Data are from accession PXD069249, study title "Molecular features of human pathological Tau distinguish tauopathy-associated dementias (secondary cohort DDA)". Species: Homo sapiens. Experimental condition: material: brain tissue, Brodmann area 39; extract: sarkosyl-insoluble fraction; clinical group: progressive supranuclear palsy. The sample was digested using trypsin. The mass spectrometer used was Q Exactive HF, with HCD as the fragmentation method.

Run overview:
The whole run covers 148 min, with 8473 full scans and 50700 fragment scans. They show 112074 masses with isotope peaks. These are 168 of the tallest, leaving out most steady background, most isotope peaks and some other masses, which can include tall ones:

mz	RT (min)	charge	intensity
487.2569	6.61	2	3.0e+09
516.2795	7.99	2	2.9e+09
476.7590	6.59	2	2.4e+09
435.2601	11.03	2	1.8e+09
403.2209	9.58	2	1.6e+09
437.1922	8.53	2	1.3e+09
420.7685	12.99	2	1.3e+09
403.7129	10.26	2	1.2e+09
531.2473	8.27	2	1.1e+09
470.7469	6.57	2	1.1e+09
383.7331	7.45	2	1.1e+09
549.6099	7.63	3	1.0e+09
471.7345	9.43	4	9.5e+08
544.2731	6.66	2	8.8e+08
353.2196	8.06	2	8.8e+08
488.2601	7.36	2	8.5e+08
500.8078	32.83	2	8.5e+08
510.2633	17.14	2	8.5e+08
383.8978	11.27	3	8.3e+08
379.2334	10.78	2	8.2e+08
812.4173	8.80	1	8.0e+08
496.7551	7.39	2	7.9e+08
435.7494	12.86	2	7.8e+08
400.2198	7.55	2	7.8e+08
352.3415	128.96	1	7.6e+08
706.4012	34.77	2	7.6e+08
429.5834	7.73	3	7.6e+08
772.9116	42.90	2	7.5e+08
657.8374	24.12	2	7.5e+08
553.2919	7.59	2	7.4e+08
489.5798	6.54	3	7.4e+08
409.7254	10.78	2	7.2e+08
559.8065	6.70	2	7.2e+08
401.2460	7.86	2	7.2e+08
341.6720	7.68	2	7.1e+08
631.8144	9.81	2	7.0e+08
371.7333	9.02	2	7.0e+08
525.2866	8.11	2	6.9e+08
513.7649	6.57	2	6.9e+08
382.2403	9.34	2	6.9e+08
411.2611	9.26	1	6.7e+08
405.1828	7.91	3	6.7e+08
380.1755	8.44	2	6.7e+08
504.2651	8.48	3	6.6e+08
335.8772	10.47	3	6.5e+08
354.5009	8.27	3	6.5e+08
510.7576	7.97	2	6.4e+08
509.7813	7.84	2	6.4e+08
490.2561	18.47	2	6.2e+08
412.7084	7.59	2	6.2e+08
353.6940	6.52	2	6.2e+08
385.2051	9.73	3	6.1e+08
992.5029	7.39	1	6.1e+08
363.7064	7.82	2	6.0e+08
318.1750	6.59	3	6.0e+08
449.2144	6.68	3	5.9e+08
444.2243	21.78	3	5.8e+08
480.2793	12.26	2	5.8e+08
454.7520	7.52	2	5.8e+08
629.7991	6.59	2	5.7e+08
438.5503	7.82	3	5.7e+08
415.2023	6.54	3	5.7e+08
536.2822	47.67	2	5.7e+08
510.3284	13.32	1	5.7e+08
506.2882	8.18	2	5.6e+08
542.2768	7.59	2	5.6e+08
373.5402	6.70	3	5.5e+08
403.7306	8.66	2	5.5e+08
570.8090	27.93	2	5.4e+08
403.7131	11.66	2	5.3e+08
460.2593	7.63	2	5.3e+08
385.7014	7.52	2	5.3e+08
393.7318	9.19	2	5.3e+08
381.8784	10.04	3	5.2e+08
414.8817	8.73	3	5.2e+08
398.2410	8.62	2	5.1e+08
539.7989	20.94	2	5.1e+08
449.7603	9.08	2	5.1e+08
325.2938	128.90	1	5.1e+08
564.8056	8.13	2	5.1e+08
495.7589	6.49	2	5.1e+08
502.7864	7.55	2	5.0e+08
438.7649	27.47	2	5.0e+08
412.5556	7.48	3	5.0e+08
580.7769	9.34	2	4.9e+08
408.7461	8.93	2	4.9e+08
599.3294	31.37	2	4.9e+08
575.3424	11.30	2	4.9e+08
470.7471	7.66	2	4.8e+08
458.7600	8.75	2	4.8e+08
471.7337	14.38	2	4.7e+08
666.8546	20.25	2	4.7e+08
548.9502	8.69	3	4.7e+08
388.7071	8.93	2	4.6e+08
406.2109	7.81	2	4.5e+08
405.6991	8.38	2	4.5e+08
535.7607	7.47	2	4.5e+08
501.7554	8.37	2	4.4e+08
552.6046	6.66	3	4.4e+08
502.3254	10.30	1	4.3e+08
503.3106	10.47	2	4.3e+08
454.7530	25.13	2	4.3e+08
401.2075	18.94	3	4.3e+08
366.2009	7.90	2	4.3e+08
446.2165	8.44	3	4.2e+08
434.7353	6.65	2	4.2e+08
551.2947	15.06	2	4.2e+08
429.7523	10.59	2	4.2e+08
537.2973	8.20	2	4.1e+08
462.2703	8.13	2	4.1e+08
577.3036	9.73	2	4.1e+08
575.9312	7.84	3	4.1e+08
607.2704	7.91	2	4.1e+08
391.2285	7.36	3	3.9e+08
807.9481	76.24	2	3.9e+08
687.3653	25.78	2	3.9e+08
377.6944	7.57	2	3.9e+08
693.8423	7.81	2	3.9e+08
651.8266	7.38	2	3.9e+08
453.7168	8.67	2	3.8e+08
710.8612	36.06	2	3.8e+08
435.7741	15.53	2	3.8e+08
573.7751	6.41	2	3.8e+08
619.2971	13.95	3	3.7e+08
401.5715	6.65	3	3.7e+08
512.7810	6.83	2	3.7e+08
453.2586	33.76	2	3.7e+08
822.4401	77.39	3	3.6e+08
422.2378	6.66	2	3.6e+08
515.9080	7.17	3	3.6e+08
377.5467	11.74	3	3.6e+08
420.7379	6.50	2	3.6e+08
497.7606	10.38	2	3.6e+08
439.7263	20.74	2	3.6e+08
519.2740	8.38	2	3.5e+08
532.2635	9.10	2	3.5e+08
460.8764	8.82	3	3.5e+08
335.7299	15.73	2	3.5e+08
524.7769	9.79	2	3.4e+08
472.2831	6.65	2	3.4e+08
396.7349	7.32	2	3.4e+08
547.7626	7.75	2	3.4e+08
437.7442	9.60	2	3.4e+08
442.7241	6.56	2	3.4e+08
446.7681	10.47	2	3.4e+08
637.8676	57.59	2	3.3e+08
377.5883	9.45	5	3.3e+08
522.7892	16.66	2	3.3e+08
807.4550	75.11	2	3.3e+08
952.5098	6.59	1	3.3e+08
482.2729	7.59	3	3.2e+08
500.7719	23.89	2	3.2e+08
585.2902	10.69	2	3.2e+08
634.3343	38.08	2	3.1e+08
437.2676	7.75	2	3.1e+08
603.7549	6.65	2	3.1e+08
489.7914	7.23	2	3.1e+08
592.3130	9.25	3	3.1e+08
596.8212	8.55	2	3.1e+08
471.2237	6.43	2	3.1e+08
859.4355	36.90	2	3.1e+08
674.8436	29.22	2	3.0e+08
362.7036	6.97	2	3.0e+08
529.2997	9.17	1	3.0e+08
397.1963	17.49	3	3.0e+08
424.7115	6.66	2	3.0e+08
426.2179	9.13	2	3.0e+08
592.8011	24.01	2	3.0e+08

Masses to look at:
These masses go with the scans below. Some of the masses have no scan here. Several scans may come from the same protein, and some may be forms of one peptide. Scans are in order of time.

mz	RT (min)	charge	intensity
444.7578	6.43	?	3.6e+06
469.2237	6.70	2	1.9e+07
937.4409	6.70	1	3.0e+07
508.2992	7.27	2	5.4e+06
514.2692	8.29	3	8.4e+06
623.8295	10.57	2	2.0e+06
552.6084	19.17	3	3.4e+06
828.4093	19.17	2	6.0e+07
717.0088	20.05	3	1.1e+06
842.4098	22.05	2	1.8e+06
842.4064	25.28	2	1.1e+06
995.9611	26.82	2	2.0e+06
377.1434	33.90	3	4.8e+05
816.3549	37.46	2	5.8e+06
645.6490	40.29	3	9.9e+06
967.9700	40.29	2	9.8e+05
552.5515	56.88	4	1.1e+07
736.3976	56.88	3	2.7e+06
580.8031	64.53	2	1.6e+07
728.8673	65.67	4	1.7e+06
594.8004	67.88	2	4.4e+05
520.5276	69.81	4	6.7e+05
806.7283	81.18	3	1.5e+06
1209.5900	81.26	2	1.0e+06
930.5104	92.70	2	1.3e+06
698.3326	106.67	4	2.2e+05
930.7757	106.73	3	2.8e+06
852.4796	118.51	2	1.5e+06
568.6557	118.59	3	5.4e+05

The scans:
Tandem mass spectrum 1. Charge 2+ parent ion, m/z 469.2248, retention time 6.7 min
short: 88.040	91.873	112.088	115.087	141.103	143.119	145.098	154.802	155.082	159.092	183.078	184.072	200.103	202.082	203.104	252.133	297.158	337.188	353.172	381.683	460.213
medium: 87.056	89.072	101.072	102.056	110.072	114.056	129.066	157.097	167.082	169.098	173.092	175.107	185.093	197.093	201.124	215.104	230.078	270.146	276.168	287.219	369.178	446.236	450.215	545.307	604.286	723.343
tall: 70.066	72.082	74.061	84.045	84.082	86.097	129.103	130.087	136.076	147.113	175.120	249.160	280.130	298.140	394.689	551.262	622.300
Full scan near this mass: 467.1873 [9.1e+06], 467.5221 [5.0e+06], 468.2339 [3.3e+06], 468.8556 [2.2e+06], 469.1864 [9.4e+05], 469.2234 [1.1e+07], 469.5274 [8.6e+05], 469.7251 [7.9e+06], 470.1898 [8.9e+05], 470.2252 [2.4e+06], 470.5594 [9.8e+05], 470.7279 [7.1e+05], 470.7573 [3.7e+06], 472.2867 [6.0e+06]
Assignments: 74.06: imm T, 112.09: imm R-NH3, 114.06: b(1)+, 175.12: y(1)+, 197.09: b(2)-H2O+, 215.10: b(2)+, 276.17: y(2)+, 298.14: b(3)-H2O+, 353.17: y(6)-H2O++, 369.18: b(4)-H2O+, 450.22: y(3)+, 551.26: y(4)+, 604.29: y(5)-H2O+, 622.30: y(5)+, 723.34: y(6)+
Peptide matches:
#1 [Acetyl]-ATTATC[Propionamide]TR, confident, 99%
Source protein: Calcium/calmodulin-dependent protein kinase type II subunit gamma (CAMK2G, Q13555)

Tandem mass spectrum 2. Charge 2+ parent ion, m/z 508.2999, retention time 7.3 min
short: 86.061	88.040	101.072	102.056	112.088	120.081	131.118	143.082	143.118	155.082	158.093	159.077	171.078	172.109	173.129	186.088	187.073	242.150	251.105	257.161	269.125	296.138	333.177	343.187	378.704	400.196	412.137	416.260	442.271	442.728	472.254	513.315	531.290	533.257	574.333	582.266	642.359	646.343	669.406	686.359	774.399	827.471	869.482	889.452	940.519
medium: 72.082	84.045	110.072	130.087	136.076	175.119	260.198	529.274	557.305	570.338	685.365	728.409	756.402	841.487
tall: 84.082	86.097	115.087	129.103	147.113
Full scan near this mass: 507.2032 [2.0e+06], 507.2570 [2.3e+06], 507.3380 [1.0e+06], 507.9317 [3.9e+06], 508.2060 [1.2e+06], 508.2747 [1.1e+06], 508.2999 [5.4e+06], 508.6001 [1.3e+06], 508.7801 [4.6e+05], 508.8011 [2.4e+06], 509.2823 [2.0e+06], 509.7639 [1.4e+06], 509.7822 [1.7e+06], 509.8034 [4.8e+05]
Assignments: 84.05: imm Q-NH3, 84.08: imm K-NH3, 86.10: imm L/I, 88.04: imm D, 101.07: imm Q, 112.09: imm R-NH3, 129.10: y(1)-H2O+, 130.09: y(1)-NH3+, 147.11: y(1)+, 260.20: y(2)+, 343.19: b(6)++, 378.70: b(7)++, 557.31: b(5)+, 685.37: b(6)+, 728.41: a(7)+, 756.40: b(7)+, 841.49: y(8)-H2O+, 869.48: b(8)+
Peptide matches:
#1 RITADQALK, confident, 99%
Source protein: Calcium/calmodulin-dependent protein kinase type II subunit gamma (CAMK2G, Q13555)

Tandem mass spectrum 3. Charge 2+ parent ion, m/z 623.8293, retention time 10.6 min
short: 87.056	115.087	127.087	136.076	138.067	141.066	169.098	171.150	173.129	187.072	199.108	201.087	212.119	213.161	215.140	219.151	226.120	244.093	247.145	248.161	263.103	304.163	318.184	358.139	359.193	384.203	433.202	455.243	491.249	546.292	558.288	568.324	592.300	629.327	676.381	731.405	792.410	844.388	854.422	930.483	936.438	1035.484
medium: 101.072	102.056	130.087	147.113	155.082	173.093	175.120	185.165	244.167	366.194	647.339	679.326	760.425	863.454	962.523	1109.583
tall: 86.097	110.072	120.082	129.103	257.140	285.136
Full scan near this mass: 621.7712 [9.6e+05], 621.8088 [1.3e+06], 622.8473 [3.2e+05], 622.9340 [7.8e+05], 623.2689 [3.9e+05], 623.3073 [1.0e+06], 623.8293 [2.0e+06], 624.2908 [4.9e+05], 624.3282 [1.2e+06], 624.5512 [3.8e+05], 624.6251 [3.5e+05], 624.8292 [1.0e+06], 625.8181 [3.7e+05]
Assignments: 86.10: imm L/I, 87.06: imm N, 110.07: imm H, 120.08: imm F, 129.10: y(1)-H2O+, 130.09: y(1)-NH3+, 147.11: y(1)+, 219.15: internal FV-CO, 244.09: internal NT[Formyl], 247.15: internal FV, 248.16: y(2)+, 257.14: a(2)+, 285.14: b(2)+, 318.18: internal FVA, 359.19: y(3)-H2O+, 366.19: b(3)-H2O+, 384.20: b(3)+, 455.24: b(4)+, 491.25: y(4)+, 546.29: y(10)-H2O++, 568.32: b(5)+, 592.30: y(5)+, 679.33: y(6)+, 792.41: y(7)+, 863.45: y(8)+, 962.52: y(9)+, 1109.58: y(10)+
Peptide matches:
#1 HFVALSTNT[Formyl]TK, leaning, 80%
#2 HFVALSTNTT[Formyl]K, doubtful, 5%
Source protein: Glucose-6-phosphate isomerase (GPI, P06744)

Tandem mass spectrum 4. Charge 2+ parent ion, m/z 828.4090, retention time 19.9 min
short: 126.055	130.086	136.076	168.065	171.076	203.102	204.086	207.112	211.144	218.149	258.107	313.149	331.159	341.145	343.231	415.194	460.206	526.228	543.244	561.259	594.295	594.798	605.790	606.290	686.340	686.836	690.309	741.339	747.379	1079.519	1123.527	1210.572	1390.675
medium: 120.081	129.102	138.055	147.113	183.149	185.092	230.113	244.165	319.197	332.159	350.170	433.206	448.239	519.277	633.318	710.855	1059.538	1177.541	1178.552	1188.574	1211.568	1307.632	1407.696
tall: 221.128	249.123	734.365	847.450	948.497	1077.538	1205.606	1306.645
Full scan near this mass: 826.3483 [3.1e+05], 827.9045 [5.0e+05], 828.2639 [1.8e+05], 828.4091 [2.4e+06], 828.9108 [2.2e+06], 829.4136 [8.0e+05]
Assignments: 120.08: imm F, 129.10: y(1)-H2O+, 130.09: y(1)-NH3+, 147.11: y(1)+, 185.09: internal TT-H2O, 203.10: internal TT, 218.15: y(2)+, 221.13: a(2)+, 230.11: internal TQ, 249.12: b(2)+, 258.11: internal QE, 313.15: internal TTQ-H2O, 319.20: y(3)+, 331.16: internal TTQ, 332.16: b(3)-H2O+, 350.17: b(3)+, 433.21: b(4)-H2O+, 448.24: y(4)+, 460.21: internal TTQE, 519.28: y(5)+, 561.26: b(5)-H2O+, 594.30: y(11)-H2O++, 594.80: y(11)-H2O++ 13C, 633.32: y(6)+, 690.31: b(6)-H2O+, 734.37: y(7)+, 847.45: y(8)+, 948.50: y(9)+, 1059.54: y(10)-H2O+, 1077.54: y(10)+, 1188.57: y(11)-NH3+, 1205.61: y(11)+, 1306.65: y(12)+, 1390.68: y(13)-NH3+, 1407.70: y(13)+
Peptide matches:
#1 TFTTQETITNAETAK, confident, 99%
Source protein: Glucose-6-phosphate isomerase (GPI, P06744)

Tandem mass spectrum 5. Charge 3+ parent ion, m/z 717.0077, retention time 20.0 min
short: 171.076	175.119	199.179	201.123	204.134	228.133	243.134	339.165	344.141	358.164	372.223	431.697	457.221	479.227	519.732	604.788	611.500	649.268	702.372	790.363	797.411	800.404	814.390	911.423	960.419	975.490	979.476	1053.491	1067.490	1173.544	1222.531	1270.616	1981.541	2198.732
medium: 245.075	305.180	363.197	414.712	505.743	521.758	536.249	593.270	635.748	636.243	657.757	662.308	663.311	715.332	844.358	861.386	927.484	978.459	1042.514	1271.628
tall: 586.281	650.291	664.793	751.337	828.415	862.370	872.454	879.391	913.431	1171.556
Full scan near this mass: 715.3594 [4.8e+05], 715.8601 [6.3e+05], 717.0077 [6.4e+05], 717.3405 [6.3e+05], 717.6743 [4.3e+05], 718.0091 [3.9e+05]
Assignments: 204.13: y(2)+, 228.13: internal VQ, 245.08: internal DE, 305.18: y(3)+, 344.14: internal VDE, 414.71: b(7)++, 479.23: y(4)+, 521.76: b(9)++, 536.25: y(5)+, 586.28: b(10)++, 593.27: y(6)+, 650.29: y(7)+, 715.33: b(6)+, 751.34: y(8)+, 828.42: b(7)+, 861.39: y(9)-H2O+, 862.37: y(9)-NH3+, 879.39: y(9)+, 927.48: b(8)+, 978.46: y(10)+, 1042.51: b(9)+, 1171.56: b(10)+, 1222.53: y(12)+, 1270.62: b(11)+
Peptide matches:
#1 KHGC[Propionamide]AFLVDEVQTGGGC[Propionamide]TGK, confident, 99%
Source protein: 4-aminobutyrate aminotransferase, mitochondrial (ABAT, P80404)

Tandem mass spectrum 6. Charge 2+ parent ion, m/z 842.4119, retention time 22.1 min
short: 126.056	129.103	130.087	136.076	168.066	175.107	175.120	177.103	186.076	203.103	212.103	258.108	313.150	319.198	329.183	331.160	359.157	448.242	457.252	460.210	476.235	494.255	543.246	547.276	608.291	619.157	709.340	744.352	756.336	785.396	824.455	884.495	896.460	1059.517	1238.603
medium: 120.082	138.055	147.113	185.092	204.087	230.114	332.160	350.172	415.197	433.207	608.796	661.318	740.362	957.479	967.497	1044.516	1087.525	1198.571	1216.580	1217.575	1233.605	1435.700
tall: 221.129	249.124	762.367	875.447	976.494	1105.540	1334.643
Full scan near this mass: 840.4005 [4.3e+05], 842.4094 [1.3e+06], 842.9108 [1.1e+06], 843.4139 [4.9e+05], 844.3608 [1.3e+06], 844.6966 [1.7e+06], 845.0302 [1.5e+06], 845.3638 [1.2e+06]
Against scan 4, the neutral mass is about 28.01 Da heavier. Recurring here: that scan's b(2)+, b(3)+ and y(1)+. Moved by the same mass: that scan's y(4)+ to 476.24, y(5)+ to 547.28, y(6)+ to 661.32, y(7)+ to 762.37, y(8)+ to 875.45.
Assignments: 120.08: imm F, 129.10: y(1)-H2O+, 130.09: y(1)-NH3+, 147.11: y(1)+, 175.11: internal TT-CO, 185.09: internal TT-H2O, 203.10: internal TT, 212.10: internal TQ-H2O, 221.13: a(2)+, 230.11: internal TQ, 249.12: b(2)+, 258.11: internal QE, 313.15: internal TTQ-H2O, 329.18: y(3)-H2O+, 331.16: internal TTQ, 332.16: b(3)-H2O+, 350.17: b(3)+, 359.16: internal TQE, 433.21: b(4)-H2O+, 476.24: y(4)+, 547.28: y(5)+, 608.29: y(11)-H2O++, 608.80: y(11)-NH3++, 661.32: y(6)+, 709.34: y(13)-H2O++, 744.35: y(7)-H2O+, 762.37: y(7)+, 875.45: y(8)+, 976.49: y(9)+, 1087.53: y(10)-H2O+, 1105.54: y(10)+, 1216.58: y(11)-NH3+, 1217.58: y(11)-NH3+ 13C, 1233.61: y(11)+, 1334.64: y(12)+, 1435.70: y(13)+
Peptide matches:
#1 TFTTQETITNAET[Formyl]AK, leaning, 70%
Source protein: Glucose-6-phosphate isomerase (GPI, P06744), if the peptide is right

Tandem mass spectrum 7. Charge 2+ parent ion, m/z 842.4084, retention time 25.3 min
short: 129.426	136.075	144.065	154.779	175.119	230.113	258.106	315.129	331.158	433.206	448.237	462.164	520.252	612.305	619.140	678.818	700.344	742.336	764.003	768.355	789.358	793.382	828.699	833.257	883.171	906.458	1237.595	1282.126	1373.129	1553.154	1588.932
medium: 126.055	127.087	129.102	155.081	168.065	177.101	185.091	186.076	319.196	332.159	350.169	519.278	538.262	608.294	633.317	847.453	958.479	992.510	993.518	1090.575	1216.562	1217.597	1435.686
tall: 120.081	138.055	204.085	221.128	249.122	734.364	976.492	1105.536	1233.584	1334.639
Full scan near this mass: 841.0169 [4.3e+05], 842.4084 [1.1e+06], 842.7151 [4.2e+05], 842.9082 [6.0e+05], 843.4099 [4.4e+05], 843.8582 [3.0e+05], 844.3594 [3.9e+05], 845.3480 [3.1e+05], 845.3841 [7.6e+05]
Against scan 4, this peptide measures about 28.00 Da heavier. Recurring here: scan 4's b(2)+, b(3)+, y(3)+, y(4)+, y(5)+, y(6)+, y(7)+ and y(8)+. Moved by the same mass: scan 4's y(9)+ to 976.49, y(10)+ to 1105.54, y(11)+ to 1233.58, y(12)+ to 1334.64, y(13)+ to 1435.69.
Assignments: 120.08: imm F, 129.10: y(1)-H2O+, 221.13: a(2)+, 230.11: internal TQ, 249.12: b(2)+, 258.11: internal QE, 315.13: internal NAE, 319.20: y(3)+, 331.16: internal TTQ, 332.16: b(3)-H2O+, 350.17: b(3)+, 433.21: b(4)-H2O+, 448.24: y(4)+, 519.28: y(5)+, 608.29: y(11)-H2O++, 633.32: y(6)+, 734.36: y(7)+, 847.45: y(8)+, 958.48: y(9)-H2O+, 976.49: y(9)+, 1105.54: y(10)+, 1216.56: y(11)-NH3+, 1233.58: y(11)+, 1334.64: y(12)+, 1435.69: y(13)+
Peptide matches:
#1 TFTTQET[Formyl]ITNAETAK, fairly confident, 90%
Source protein: Glucose-6-phosphate isomerase (GPI, P06744)

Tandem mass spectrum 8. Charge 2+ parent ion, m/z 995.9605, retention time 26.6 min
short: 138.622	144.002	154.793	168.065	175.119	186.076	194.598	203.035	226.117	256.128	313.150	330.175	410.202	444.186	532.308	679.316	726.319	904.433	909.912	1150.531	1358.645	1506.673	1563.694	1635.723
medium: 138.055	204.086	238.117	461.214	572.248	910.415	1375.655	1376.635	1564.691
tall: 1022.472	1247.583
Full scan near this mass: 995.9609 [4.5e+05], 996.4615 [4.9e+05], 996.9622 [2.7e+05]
Assignments: 175.12: y(1)+, 226.12: internal QP, 238.12: internal APS-H2O, 256.13: internal APS, 313.15: internal QPS, 410.20: b(5)-H2O+, 444.19: internal PSAGM, 572.25: internal PSAGMQ, 679.32: y(12)-H2O++, 726.32: b(8)-H2O+, 909.91: y(17)++, 1022.47: y(9)+, 1150.53: y(10)+, 1247.58: y(11)+, 1375.66: y(12)+, 1506.67: y(13)+, 1563.69: y(14)+
Peptide matches:
#1 TAPSAGMQPQPSLC[Propionamide]SSAMR, fairly confident, 90%
Source protein: Calcium/calmodulin-dependent protein kinase type II subunit gamma (CAMK2G, Q13555)

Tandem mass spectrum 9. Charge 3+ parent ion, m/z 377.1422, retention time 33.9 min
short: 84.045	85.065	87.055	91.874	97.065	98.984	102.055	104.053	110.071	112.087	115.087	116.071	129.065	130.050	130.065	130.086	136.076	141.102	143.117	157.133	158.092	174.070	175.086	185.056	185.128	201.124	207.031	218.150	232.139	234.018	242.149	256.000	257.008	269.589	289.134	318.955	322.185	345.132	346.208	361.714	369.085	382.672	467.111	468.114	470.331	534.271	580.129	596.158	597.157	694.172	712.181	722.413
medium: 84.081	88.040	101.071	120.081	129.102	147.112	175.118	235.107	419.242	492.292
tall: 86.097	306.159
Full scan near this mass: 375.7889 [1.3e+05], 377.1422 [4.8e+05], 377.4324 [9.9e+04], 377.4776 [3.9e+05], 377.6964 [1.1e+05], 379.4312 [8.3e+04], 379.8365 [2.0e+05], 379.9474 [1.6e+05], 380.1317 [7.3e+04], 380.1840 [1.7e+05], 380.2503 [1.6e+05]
Assignments: 84.05: imm E-H2O, 86.10: imm L/I, 87.06: imm N, 88.04: imm D, 102.06: imm E, 104.05: imm M, 112.09: imm R-NH3, 157.13: internal LA-CO, 158.09: y(1)-NH3+, 175.12: y(1)+, 185.13: internal LA, 289.13: y(2)-NH3+, 306.16: y(2)+, 419.24: y(3)+, 467.11: b(4)+, 534.27: y(4)+, 596.16: b(5)+
Peptide matches:
#1 DNLAEDIMR plus an iron(III) ion in place of three protons (+52.911 Da), site not determined, fairly confident, 90%
Source protein: Vimentin (VIM, P08670)

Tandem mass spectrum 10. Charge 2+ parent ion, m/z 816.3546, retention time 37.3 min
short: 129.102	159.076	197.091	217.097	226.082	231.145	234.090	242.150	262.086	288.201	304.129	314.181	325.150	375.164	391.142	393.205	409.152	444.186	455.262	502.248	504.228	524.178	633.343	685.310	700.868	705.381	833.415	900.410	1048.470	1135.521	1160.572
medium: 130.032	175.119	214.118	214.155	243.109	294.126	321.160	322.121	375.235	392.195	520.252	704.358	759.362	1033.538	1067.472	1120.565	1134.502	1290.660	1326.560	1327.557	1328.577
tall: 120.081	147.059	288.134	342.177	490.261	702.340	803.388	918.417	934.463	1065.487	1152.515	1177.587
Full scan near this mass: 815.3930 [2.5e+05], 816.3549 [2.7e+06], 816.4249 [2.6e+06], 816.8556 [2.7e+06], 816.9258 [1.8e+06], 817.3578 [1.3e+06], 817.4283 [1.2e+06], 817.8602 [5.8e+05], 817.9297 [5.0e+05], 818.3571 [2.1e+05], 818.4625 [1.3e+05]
Assignments: 120.08: imm F, 159.08: b(2)+, 175.12: y(1)+, 234.09: internal C[Propionamide]S-CO, 262.09: internal C[Propionamide]S, 288.13: b(3)-H2O+, 288.20: y(2)+, 294.13: internal FC[Propionamide]-CO, 322.12: internal FC[Propionamide], 375.24: y(3)+, 391.14: internal FC[Propionamide]S-H2O, 409.15: internal FC[Propionamide]S, 490.26: y(4)+, 524.18: internal C[Propionamide]SFD, 685.31: y(6)-NH3+, 702.34: y(6)+, 803.39: y(7)+, 900.41: y(8)-H2O+, 918.42: y(8)+, 1065.49: y(9)+, 1134.50: y(10)-H2O+, 1152.52: y(10)+, 1326.56: y(11)+, 1327.56: y(11)+ 13C
Peptide matches:
#1 GTFC[Propionamide]SFDTPDDSIR, confident, 99%
Source protein: 4-aminobutyrate aminotransferase, mitochondrial (ABAT, P80404)
Likely also present: VNQIGSVTEAIQAC[Propionamide]K (2+), giving 214.12: b(2)+, 321.16: y(2)+, 342.18: b(3)+, 392.20: y(3)+, 455.26: b(4)+, 520.25: y(4)+, 833.42: y(7)+, 934.46: y(8)+, 1033.54: y(9)+, 1120.57: y(10)+, 1177.59: y(11)+

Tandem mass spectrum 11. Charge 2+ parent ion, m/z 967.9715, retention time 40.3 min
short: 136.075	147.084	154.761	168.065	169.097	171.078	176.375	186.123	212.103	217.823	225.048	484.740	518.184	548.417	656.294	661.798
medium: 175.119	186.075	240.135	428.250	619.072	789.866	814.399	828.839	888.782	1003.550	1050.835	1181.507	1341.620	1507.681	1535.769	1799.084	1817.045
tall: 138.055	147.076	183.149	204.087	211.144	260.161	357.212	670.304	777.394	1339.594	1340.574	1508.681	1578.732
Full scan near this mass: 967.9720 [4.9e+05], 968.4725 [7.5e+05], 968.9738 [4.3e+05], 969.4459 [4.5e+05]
Assignments: 136.08: imm Y, 147.08: y(1)+, 169.10: internal AP, 183.15: internal PL-CO, 211.14: internal PL, 240.14: internal APA, 260.16: y(2)+, 357.21: y(3)+, 428.25: y(4)+, 661.80: b(11)-NH3++, 670.30: b(11)++, 789.87: b(14)++, 1339.59: b(11)+, 1507.68: b(13)+, 1578.73: b(14)+
Peptide matches:
#1 WLNVHYHC[Propionamide]SGAPAAPLQ, fairly confident, 90%
Source protein: Calcium/calmodulin-dependent protein kinase type II subunit gamma (CAMK2G, Q13555)

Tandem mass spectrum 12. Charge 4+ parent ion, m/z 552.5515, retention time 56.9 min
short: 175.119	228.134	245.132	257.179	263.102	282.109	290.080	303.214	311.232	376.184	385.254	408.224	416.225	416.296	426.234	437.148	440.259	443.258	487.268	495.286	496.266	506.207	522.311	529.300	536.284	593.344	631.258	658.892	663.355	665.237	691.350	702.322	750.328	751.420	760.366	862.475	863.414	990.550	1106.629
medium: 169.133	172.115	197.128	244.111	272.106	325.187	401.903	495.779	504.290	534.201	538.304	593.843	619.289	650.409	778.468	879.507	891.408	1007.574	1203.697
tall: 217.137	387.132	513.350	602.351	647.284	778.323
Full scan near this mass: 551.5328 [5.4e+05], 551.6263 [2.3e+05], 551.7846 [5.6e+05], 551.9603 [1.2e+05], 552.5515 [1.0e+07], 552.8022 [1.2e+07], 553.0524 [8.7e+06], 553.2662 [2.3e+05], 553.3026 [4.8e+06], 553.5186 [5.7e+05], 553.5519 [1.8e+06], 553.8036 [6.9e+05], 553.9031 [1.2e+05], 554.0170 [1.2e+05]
Assignments: 169.13: internal PV-CO, 197.13: internal PV, 217.14: a(2)+, 228.13: internal VQ, 244.11: internal PC[Propionamide]-CO, 245.13: b(2)+, 257.18: y(4)++, 263.10: internal DF, 272.11: internal PC[Propionamide], 290.08: internal C[Propionamide]D, 303.21: y(2)+, 325.19: internal PVQ, 376.18: internal DFL, 387.13: internal PC[Propionamide]D, 401.90: y(10)+++, 416.30: y(3)+, 426.23: internal PVQT, 437.15: internal C[Propionamide]DF, 440.26: y(7)++, 495.29: y(8)-H2O++, 495.78: y(8)-NH3++, 504.29: y(8)++, 513.35: y(4)+, 534.20: internal PC[Propionamide]DF, 593.34: y(10)-H2O++, 593.84: y(10)-NH3++, 602.35: y(10)++, 631.26: b(5)+, 647.28: internal PC[Propionamide]DFL, 650.41: y(5)+, 658.89: y(11)++, 691.35: internal PVQTQH, 750.33: a(6)+, 760.37: internal PC[Propionamide]DFLI, 778.32: b(6)+, 778.47: y(6)+, 863.41: a(7)+, 879.51: y(7)+, 891.41: b(7)+, 990.55: y(8)-NH3+, 1007.57: y(8)+, 1203.70: y(10)+
Peptide matches:
#1 MIPC[Propionamide]DFLIPVQTQHPIRK, confident, 99%
Source protein: Glucose-6-phosphate isomerase (GPI, P06744)

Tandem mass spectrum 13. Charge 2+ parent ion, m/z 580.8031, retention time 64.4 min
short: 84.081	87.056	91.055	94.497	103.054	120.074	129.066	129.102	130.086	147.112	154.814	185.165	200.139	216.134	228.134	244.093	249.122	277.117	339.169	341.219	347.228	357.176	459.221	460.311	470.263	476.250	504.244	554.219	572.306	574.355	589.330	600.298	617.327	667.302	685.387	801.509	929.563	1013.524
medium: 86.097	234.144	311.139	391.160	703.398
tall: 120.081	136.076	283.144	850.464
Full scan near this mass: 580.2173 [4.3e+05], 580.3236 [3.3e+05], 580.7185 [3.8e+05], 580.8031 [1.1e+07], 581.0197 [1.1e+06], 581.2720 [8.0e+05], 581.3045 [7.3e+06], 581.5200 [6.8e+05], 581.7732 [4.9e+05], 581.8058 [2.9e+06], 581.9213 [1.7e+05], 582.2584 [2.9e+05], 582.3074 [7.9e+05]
Assignments: 84.08: imm K-NH3, 86.10: imm L/I, 87.06: imm N, 120.08: imm F, 129.10: y(1)-H2O+, 130.09: y(1)-NH3+, 136.08: imm Y, 147.11: y(1)+, 200.14: internal NL-CO, 216.13: y(2)-H2O+, 228.13: internal NL, 234.14: y(2)+, 244.09: internal EN, 249.12: internal FE-CO, 277.12: internal FE, 283.14: a(2)+, 311.14: b(2)+, 341.22: internal NLL, 347.23: y(3)+, 357.18: internal ENL, 391.16: internal FEN, 460.31: y(4)+, 470.26: internal ENLL, 504.24: internal FENL, 574.36: y(5)+, 685.39: y(6)-H2O+, 703.40: y(6)+, 850.46: y(7)+, 1013.52: y(8)+
Peptide matches:
#1 FYFENLLSK, confident, 99%
Source protein: Calcium/calmodulin-dependent protein kinase type II subunit gamma (CAMK2G, Q13555)

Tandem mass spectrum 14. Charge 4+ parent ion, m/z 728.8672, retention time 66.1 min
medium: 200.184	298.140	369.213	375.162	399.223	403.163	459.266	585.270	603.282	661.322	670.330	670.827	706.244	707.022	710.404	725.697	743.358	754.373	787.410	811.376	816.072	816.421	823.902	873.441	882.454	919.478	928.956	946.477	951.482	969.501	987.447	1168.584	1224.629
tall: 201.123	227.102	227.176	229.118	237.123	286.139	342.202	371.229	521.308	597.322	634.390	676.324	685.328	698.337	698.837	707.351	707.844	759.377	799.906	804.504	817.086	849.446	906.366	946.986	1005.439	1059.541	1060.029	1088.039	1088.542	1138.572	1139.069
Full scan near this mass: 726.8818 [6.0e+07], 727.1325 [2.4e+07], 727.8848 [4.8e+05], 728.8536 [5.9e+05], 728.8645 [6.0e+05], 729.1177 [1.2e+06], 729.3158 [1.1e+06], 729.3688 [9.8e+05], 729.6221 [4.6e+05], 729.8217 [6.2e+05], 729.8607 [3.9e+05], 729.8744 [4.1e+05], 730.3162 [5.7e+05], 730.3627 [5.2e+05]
Assignments: 371.23: b(3)+, 521.31: y(4)+, 597.32: b(5)+, 634.39: y(5)+, 710.40: b(6)+, 804.50: y(7)+, 882.45: b(8)+, 951.48: b(9)-H2O+, 969.50: b(9)+, 1168.58: b(11)+
Peptide matches:
#1 KIEPELDGSAQVTSHDAS[Formyl]TNGLINFIK, doubtful, 15%
#2 KIEPELDGSAQVTS[Formyl]HDASTNGLINFIK, doubtful, 15%
#3 KIEPELDGSAQVTSHDAST[Formyl]NGLINFIK, doubtful, 5%
#4 KIEPELDGSAQVT[Formyl]SHDASTNGLINFIK, doubtful, 5%
Source protein: Glucose-6-phosphate isomerase (GPI, P06744), if the peptide is right

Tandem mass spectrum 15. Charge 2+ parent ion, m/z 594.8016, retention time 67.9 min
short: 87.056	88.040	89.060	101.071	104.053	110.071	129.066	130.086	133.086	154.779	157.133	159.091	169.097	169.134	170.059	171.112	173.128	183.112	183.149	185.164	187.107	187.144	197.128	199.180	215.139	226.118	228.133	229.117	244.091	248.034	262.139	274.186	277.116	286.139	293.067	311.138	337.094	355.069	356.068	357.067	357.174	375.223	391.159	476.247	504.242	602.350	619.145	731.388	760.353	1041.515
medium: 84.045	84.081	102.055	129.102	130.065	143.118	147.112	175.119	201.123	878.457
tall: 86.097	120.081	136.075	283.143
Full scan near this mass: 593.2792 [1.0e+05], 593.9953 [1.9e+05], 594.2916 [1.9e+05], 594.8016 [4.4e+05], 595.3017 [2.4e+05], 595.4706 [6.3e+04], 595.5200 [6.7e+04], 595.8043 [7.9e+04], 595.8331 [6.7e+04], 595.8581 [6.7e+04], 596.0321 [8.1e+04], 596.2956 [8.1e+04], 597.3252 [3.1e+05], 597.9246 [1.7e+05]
Relative to scan 13, this peptide measures about 28.00 Da heavier. The peaks in common include that scan's b(2)+ and y(1)+. Moved by the same mass: scan 13's y(2)+ to 262.14, y(3)+ to 375.22, y(5)+ to 602.35, y(6)+ to 731.39, y(7)+ to 878.46.
Assignments: 84.05: imm E-H2O, 84.08: imm K-NH3, 86.10: imm L/I, 87.06: imm N, 102.06: imm E, 120.08: imm F, 129.10: y(1)-H2O+, 130.09: y(1)-NH3+, 136.08: imm Y, 147.11: y(1)+, 201.12: internal LS[Formyl]-CO, 228.13: internal NL, 229.12: internal LS[Formyl], 244.09: internal EN, 262.14: y(2)+, 277.12: internal FE, 283.14: a(2)+, 311.14: b(2)+, 357.17: internal ENL, 375.22: y(3)+, 391.16: internal FEN, 504.24: internal FENL, 602.35: y(5)+, 731.39: y(6)+, 878.46: y(7)+, 1041.52: y(8)+
Peptide matches:
#1 FYFENLLS[Formyl]K, leaning, 75%
Source protein: Calcium/calmodulin-dependent protein kinase type II subunit gamma (CAMK2G, Q13555), if the peptide is right

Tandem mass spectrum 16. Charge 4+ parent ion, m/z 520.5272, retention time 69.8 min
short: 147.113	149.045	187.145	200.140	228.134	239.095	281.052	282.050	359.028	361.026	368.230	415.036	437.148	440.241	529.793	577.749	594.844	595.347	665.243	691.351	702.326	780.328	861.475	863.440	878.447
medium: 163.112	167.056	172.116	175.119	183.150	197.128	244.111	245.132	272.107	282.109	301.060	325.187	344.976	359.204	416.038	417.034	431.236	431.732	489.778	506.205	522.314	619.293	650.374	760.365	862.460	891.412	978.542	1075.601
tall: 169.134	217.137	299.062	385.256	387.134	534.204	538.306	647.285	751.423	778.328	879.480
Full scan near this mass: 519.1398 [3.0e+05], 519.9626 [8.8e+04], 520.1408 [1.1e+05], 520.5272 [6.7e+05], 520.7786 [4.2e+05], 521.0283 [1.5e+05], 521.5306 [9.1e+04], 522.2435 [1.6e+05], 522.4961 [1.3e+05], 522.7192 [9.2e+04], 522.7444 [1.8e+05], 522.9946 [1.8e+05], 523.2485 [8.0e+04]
Compared with scan 12, the neutral mass is about 128.10 Da lighter. Recurring here: that scan's b(2)+, b(6)+ and b(7)+. Moved by the same mass: scan 12's y(2)+ to 175.12 (y(1)+ here), y(4)+ to 385.26 (y(3)+ here), y(5)+ to 522.31 (y(4)+ here), y(6)+ to 650.37 (y(5)+ here), y(7)+ to 751.42 (y(6)+ here).
Assignments: 169.13: internal PV-CO, 175.12: y(1)+, 197.13: internal PV, 200.14: internal VQ-CO, 217.14: a(2)+, 228.13: internal VQ, 244.11: internal PC[Propionamide]-CO, 245.13: b(2)+, 272.11: internal PC[Propionamide], 325.19: internal PVQ, 359.20: y(9)+++, 368.23: y(3)-NH3+, 385.26: y(3)+, 387.13: internal PC[Propionamide]D, 431.24: y(7)-H2O++, 431.73: y(7)-NH3++, 437.15: internal C[Propionamide]DF, 440.24: y(7)++, 489.78: y(8)++, 522.31: y(4)+, 529.79: y(9)-NH3++, 534.20: internal PC[Propionamide]DF, 538.31: y(9)++, 594.84: y(10)++, 647.29: internal PC[Propionamide]DFL, 650.37: y(5)+, 691.35: internal PVQTQH, 751.42: y(6)+, 760.37: internal PC[Propionamide]DFLI, 778.33: b(6)+, 861.48: y(7)-H2O+, 862.46: y(7)-NH3+, 879.48: y(7)+, 891.41: b(7)+, 978.54: y(8)+, 1075.60: y(9)+
Peptide matches:
#1 MIPC[Propionamide]DFLIPVQTQHPIR, confident, 99%
Source protein: Glucose-6-phosphate isomerase (GPI, P06744)

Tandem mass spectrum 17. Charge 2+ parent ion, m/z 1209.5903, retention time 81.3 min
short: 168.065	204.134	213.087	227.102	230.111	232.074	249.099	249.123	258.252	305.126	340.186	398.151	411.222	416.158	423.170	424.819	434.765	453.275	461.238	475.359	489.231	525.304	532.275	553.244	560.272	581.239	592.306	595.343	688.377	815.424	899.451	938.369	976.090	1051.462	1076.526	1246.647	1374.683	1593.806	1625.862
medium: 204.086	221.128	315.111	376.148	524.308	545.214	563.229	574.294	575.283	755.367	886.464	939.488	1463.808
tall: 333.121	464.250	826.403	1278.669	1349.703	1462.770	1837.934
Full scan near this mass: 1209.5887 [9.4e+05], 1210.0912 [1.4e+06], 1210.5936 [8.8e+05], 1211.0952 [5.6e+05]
Assignments: 204.13: y(2)+, 213.09: internal PD, 221.13: a(2)+, 227.10: internal PE, 232.07: internal C[Propionamide]G, 249.12: b(2)+, 315.11: internal C[Propionamide]GT-H2O, 333.12: internal C[Propionamide]GT, 340.19: internal PEI, 376.15: internal PDY, 411.22: internal IAPE, 423.17: b(3)+, 464.25: y(4)+, 489.23: internal PDYI, 524.31: internal PEIIA, 553.24: a(5)+, 560.27: internal PDYIA, 563.23: b(5)-H2O+, 575.28: y(5)-NH3+, 581.24: b(5)+, 592.31: y(5)+, 755.37: y(6)+, 826.40: y(7)+, 938.37: b(8)-H2O+, 939.49: y(8)+, 1051.46: b(9)-H2O+, 1076.53: y(19)-H2O++, 1278.67: y(11)+, 1349.70: y(12)+, 1462.77: y(13)+, 1625.86: y(14)+, 1837.93: y(16)+
Peptide matches:
#1 TFC[Propionamide]GTPDYIAPEIIAYQPYGK, confident, 99%
Source protein: Protein kinase C alpha type (PRKCA, P17252) (or a close relative)

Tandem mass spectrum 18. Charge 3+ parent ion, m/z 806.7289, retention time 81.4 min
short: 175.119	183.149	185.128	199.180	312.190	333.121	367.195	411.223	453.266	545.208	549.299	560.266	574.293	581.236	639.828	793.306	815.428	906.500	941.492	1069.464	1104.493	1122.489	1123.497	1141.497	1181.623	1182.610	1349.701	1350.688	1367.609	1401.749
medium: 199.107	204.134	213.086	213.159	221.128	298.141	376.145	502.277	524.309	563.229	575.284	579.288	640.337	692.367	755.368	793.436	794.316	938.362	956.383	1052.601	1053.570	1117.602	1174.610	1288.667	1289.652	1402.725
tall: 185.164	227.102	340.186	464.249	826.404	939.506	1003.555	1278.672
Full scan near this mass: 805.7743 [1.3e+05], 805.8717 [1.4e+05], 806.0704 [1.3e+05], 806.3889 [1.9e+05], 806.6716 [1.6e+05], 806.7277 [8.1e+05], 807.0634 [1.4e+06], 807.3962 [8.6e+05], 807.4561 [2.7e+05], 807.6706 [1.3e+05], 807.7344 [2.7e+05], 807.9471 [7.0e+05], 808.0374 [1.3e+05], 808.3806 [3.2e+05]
Same neutral mass as scan 17, at another charge and at about the same time. The peaks in common include scan 17's b(5)+, y(2)+, y(4)+, y(6)+, y(7)+, y(8)+, y(11)+ and y(12)+.
Assignments: 204.13: y(2)+, 221.13: a(2)+, 298.14: internal APE, 333.12: internal C[Propionamide]GT, 340.19: internal PEI, 367.20: y(3)+, 411.22: internal IAPE, 453.27: internal PEII, 464.25: y(4)+, 524.31: internal PEIIA, 560.27: internal PDYIA, 563.23: b(5)-H2O+, 575.28: y(5)-NH3+, 581.24: b(5)+, 639.83: y(11)++, 755.37: y(6)+, 793.31: b(7)+, 826.40: y(7)+, 938.36: b(8)-H2O+, 939.51: y(8)+, 956.38: b(8)+, 1069.46: b(9)+, 1122.49: b(10)-H2O+, 1123.50: b(10)-H2O+ 13C, 1181.62: y(10)+, 1278.67: y(11)+, 1349.70: y(12)+
Peptide matches:
#1 TFC[Propionamide]GTPDYIAPEIIAYQPYGK, confident, 99%
Source protein: Protein kinase C alpha type (PRKCA, P17252) (or a close relative)

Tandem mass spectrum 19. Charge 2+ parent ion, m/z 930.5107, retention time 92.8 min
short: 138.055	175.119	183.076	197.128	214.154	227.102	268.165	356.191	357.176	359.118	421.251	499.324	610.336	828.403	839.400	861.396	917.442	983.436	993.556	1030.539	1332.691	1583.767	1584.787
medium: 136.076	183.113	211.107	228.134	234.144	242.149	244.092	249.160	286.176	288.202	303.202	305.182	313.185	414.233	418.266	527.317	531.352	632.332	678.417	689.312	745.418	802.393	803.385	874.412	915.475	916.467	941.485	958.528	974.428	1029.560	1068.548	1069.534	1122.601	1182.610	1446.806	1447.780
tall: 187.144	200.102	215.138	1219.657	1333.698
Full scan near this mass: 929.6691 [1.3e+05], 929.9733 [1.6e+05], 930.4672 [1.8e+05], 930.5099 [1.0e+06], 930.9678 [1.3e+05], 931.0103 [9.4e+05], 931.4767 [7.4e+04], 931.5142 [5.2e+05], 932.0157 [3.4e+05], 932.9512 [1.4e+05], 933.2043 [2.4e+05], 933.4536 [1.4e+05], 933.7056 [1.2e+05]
Assignments: 187.14: a(2)+, 197.13: b(2)-H2O+, 200.10: internal AQ, 214.15: internal QL-CO, 215.14: b(2)+, 227.10: internal PE, 228.13: internal LN, 234.14: y(2)+, 242.15: internal QL, 268.17: b(3)-H2O+, 286.18: b(3)+, 305.18: y(3)+, 313.19: internal LAQ, 356.19: internal QLN, 414.23: b(4)+, 418.27: y(4)+, 499.32: a(5)+, 527.32: b(5)+, 531.35: y(5)+, 610.34: y(11)++, 678.42: y(6)+, 689.31: internal PES[Formyl]SLF, 993.56: y(9)+, 1122.60: y(10)+, 1182.61: b(11)+, 1219.66: y(11)+, 1333.70: y(12)+
Peptide matches:
#1 TLAQLNPES[Formyl]SLFIIASK, tentative, 45%
#2 TLAQLNPESS[Formyl]LFIIASK, tentative, 45%
Source protein: Glucose-6-phosphate isomerase (GPI, P06744)

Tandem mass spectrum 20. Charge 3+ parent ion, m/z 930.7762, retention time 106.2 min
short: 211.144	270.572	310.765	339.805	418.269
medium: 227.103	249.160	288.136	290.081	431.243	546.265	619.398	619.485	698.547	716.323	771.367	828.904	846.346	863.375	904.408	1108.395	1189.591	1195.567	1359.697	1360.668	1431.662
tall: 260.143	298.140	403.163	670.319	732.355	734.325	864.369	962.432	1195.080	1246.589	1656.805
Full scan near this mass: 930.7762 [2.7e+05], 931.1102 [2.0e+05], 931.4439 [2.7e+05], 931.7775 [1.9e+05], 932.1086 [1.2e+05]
Assignments: 227.10: internal EP, 260.14: a(2)+, 288.14: b(2)+, 290.08: internal C[Propionamide]D, 298.14: internal PEA, 403.16: b(3)+, 431.24: y(3)+, 546.27: y(4)+, 670.32: b(6)+, 716.32: y(6)-H2O+, 734.33: y(6)+, 771.37: b(7)+, 828.90: y(15)++, 846.35: y(7)-NH3+, 863.38: y(7)+, 962.43: y(8)+, 1246.59: y(11)+, 1431.66: b(13)+, 1656.81: y(15)+
Peptide matches:
#1 IC[Propionamide]DPGLTSFEPEALGNLVEGMDFHK, confident, 99%
Source protein: Calcium/calmodulin-dependent protein kinase type II subunit gamma (CAMK2G, Q13555)

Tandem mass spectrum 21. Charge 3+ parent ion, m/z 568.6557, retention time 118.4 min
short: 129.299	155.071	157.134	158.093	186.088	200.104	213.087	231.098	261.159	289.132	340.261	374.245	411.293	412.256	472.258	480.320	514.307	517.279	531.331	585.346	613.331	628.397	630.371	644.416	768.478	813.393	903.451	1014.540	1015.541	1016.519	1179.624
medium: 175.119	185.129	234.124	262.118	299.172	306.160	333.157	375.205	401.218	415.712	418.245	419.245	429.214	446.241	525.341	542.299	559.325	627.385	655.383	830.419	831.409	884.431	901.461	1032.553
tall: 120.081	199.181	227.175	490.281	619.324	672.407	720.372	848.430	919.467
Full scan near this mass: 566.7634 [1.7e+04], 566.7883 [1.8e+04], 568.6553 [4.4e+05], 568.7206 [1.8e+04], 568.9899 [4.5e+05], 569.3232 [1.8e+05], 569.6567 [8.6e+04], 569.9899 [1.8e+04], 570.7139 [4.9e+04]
Assignments: 120.08: imm F, 157.13: internal LA-CO, 158.09: y(1)-NH3+, 175.12: y(1)+, 185.13: internal LA, 186.09: internal AN, 199.18: a(2)+, 200.10: internal AQ, 213.09: internal TE-H2O, 227.18: b(2)+, 231.10: internal TE, 234.12: internal NF-CO, 261.16: internal FL, 262.12: internal NF, 289.13: y(2)-NH3+, 299.17: internal LAN, 306.16: y(2)+, 333.16: internal ANF, 340.26: b(3)+, 375.21: internal NFL, 411.29: b(4)+, 412.26: internal LLAN, 415.71: y(7)-H2O++, 419.25: y(3)+, 446.24: internal LANF, 490.28: y(4)+, 525.34: b(5)+, 619.32: y(5)+, 644.42: a(6)+, 655.38: b(6)-NH3+, 672.41: b(6)+, 720.37: y(6)+, 830.42: y(7)-H2O+, 831.41: y(7)-NH3+, 848.43: y(7)+, 901.46: y(8)-H2O+, 919.47: y(8)+, 1014.54: y(9)-H2O+, 1015.54: y(9)-H2O+ 13C, 1032.55: y(9)+, 1179.62: y(10)+
Peptide matches:
#1 ILLANFLAQTEALMR, confident, 99%
Source protein: Glucose-6-phosphate isomerase (GPI, P06744)

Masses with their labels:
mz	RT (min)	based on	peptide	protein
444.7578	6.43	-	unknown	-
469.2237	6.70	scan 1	[Acetyl]-ATTATC[Propionamide]TR	CAMK2G
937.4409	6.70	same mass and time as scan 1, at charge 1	[Acetyl]-ATTATC[Propionamide]TR	CAMK2G
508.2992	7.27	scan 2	RITADQALK	CAMK2G
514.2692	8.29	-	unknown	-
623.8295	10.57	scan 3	HFVALSTNT[Formyl]TK (site uncertain)	GPI
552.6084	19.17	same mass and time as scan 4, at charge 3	TFTTQETITNAETAK	GPI
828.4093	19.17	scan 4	TFTTQETITNAETAK	GPI
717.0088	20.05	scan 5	KHGC[Propionamide]AFLVDEVQTGGGC[Propionamide]TGK	ABAT
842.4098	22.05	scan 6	TFTTQETITNAET[Formyl]AK (uncertain)	GPI, if the peptide is right
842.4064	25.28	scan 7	TFTTQET[Formyl]ITNAETAK	GPI
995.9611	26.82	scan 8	TAPSAGMQPQPSLC[Propionamide]SSAMR	CAMK2G
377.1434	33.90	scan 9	DNLAEDIMR + an iron(III) ion in place of three protons (+52.911 Da) (site open)	VIM
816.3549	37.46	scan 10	GTFC[Propionamide]SFDTPDDSIR	ABAT
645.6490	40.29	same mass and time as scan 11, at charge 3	WLNVHYHC[Propionamide]SGAPAAPLQ	CAMK2G
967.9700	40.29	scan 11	WLNVHYHC[Propionamide]SGAPAAPLQ	CAMK2G
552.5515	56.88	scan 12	MIPC[Propionamide]DFLIPVQTQHPIRK	GPI
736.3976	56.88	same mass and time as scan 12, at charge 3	MIPC[Propionamide]DFLIPVQTQHPIRK	GPI
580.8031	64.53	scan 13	FYFENLLSK	CAMK2G
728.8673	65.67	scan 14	KIEPELDGSAQVTSHDAS[Formyl]TNGLINFIK (only a guess)	GPI, if the peptide is right
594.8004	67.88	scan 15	FYFENLLS[Formyl]K (uncertain)	CAMK2G, if the peptide is right
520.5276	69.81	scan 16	MIPC[Propionamide]DFLIPVQTQHPIR	GPI
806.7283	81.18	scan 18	TFC[Propionamide]GTPDYIAPEIIAYQPYGK	PRKCA (or a close relative)
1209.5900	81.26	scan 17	TFC[Propionamide]GTPDYIAPEIIAYQPYGK	PRKCA (or a close relative)
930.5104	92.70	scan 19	TLAQLNPES[Formyl]SLFIIASK (site uncertain)	GPI
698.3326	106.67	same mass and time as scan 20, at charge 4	IC[Propionamide]DPGLTSFEPEALGNLVEGMDFHK	CAMK2G
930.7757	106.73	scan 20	IC[Propionamide]DPGLTSFEPEALGNLVEGMDFHK	CAMK2G
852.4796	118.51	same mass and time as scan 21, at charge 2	ILLANFLAQTEALMR	GPI
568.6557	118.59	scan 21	ILLANFLAQTEALMR	GPI

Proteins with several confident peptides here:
- Scans 1, 2, 8, 11, 13 and 20: 6 peptides of Calcium/calmodulin-dependent protein kinase type II subunit gamma (CAMK2G, Q13555). These scans cover residues 2-9, 260-268, 408-426, 452-485 and 542-558 of its 558 residues. Scan 15 may belong here too.
- Scans 3, 4, 7, 12, 16, 19 and 21: 6 peptides of Glucose-6-phosphate isomerase (GPI, P06744). These scans cover residues 195-226, 242-252, 401-418 and 424-438 of its 558 residues. Scans 6 and 14 may belong here too.
- Scans 5 and 10: 2 peptides of 4-aminobutyrate aminotransferase, mitochondrial (ABAT, P80404). These scans cover residues 318-337 and 437-450 of its 500 residues.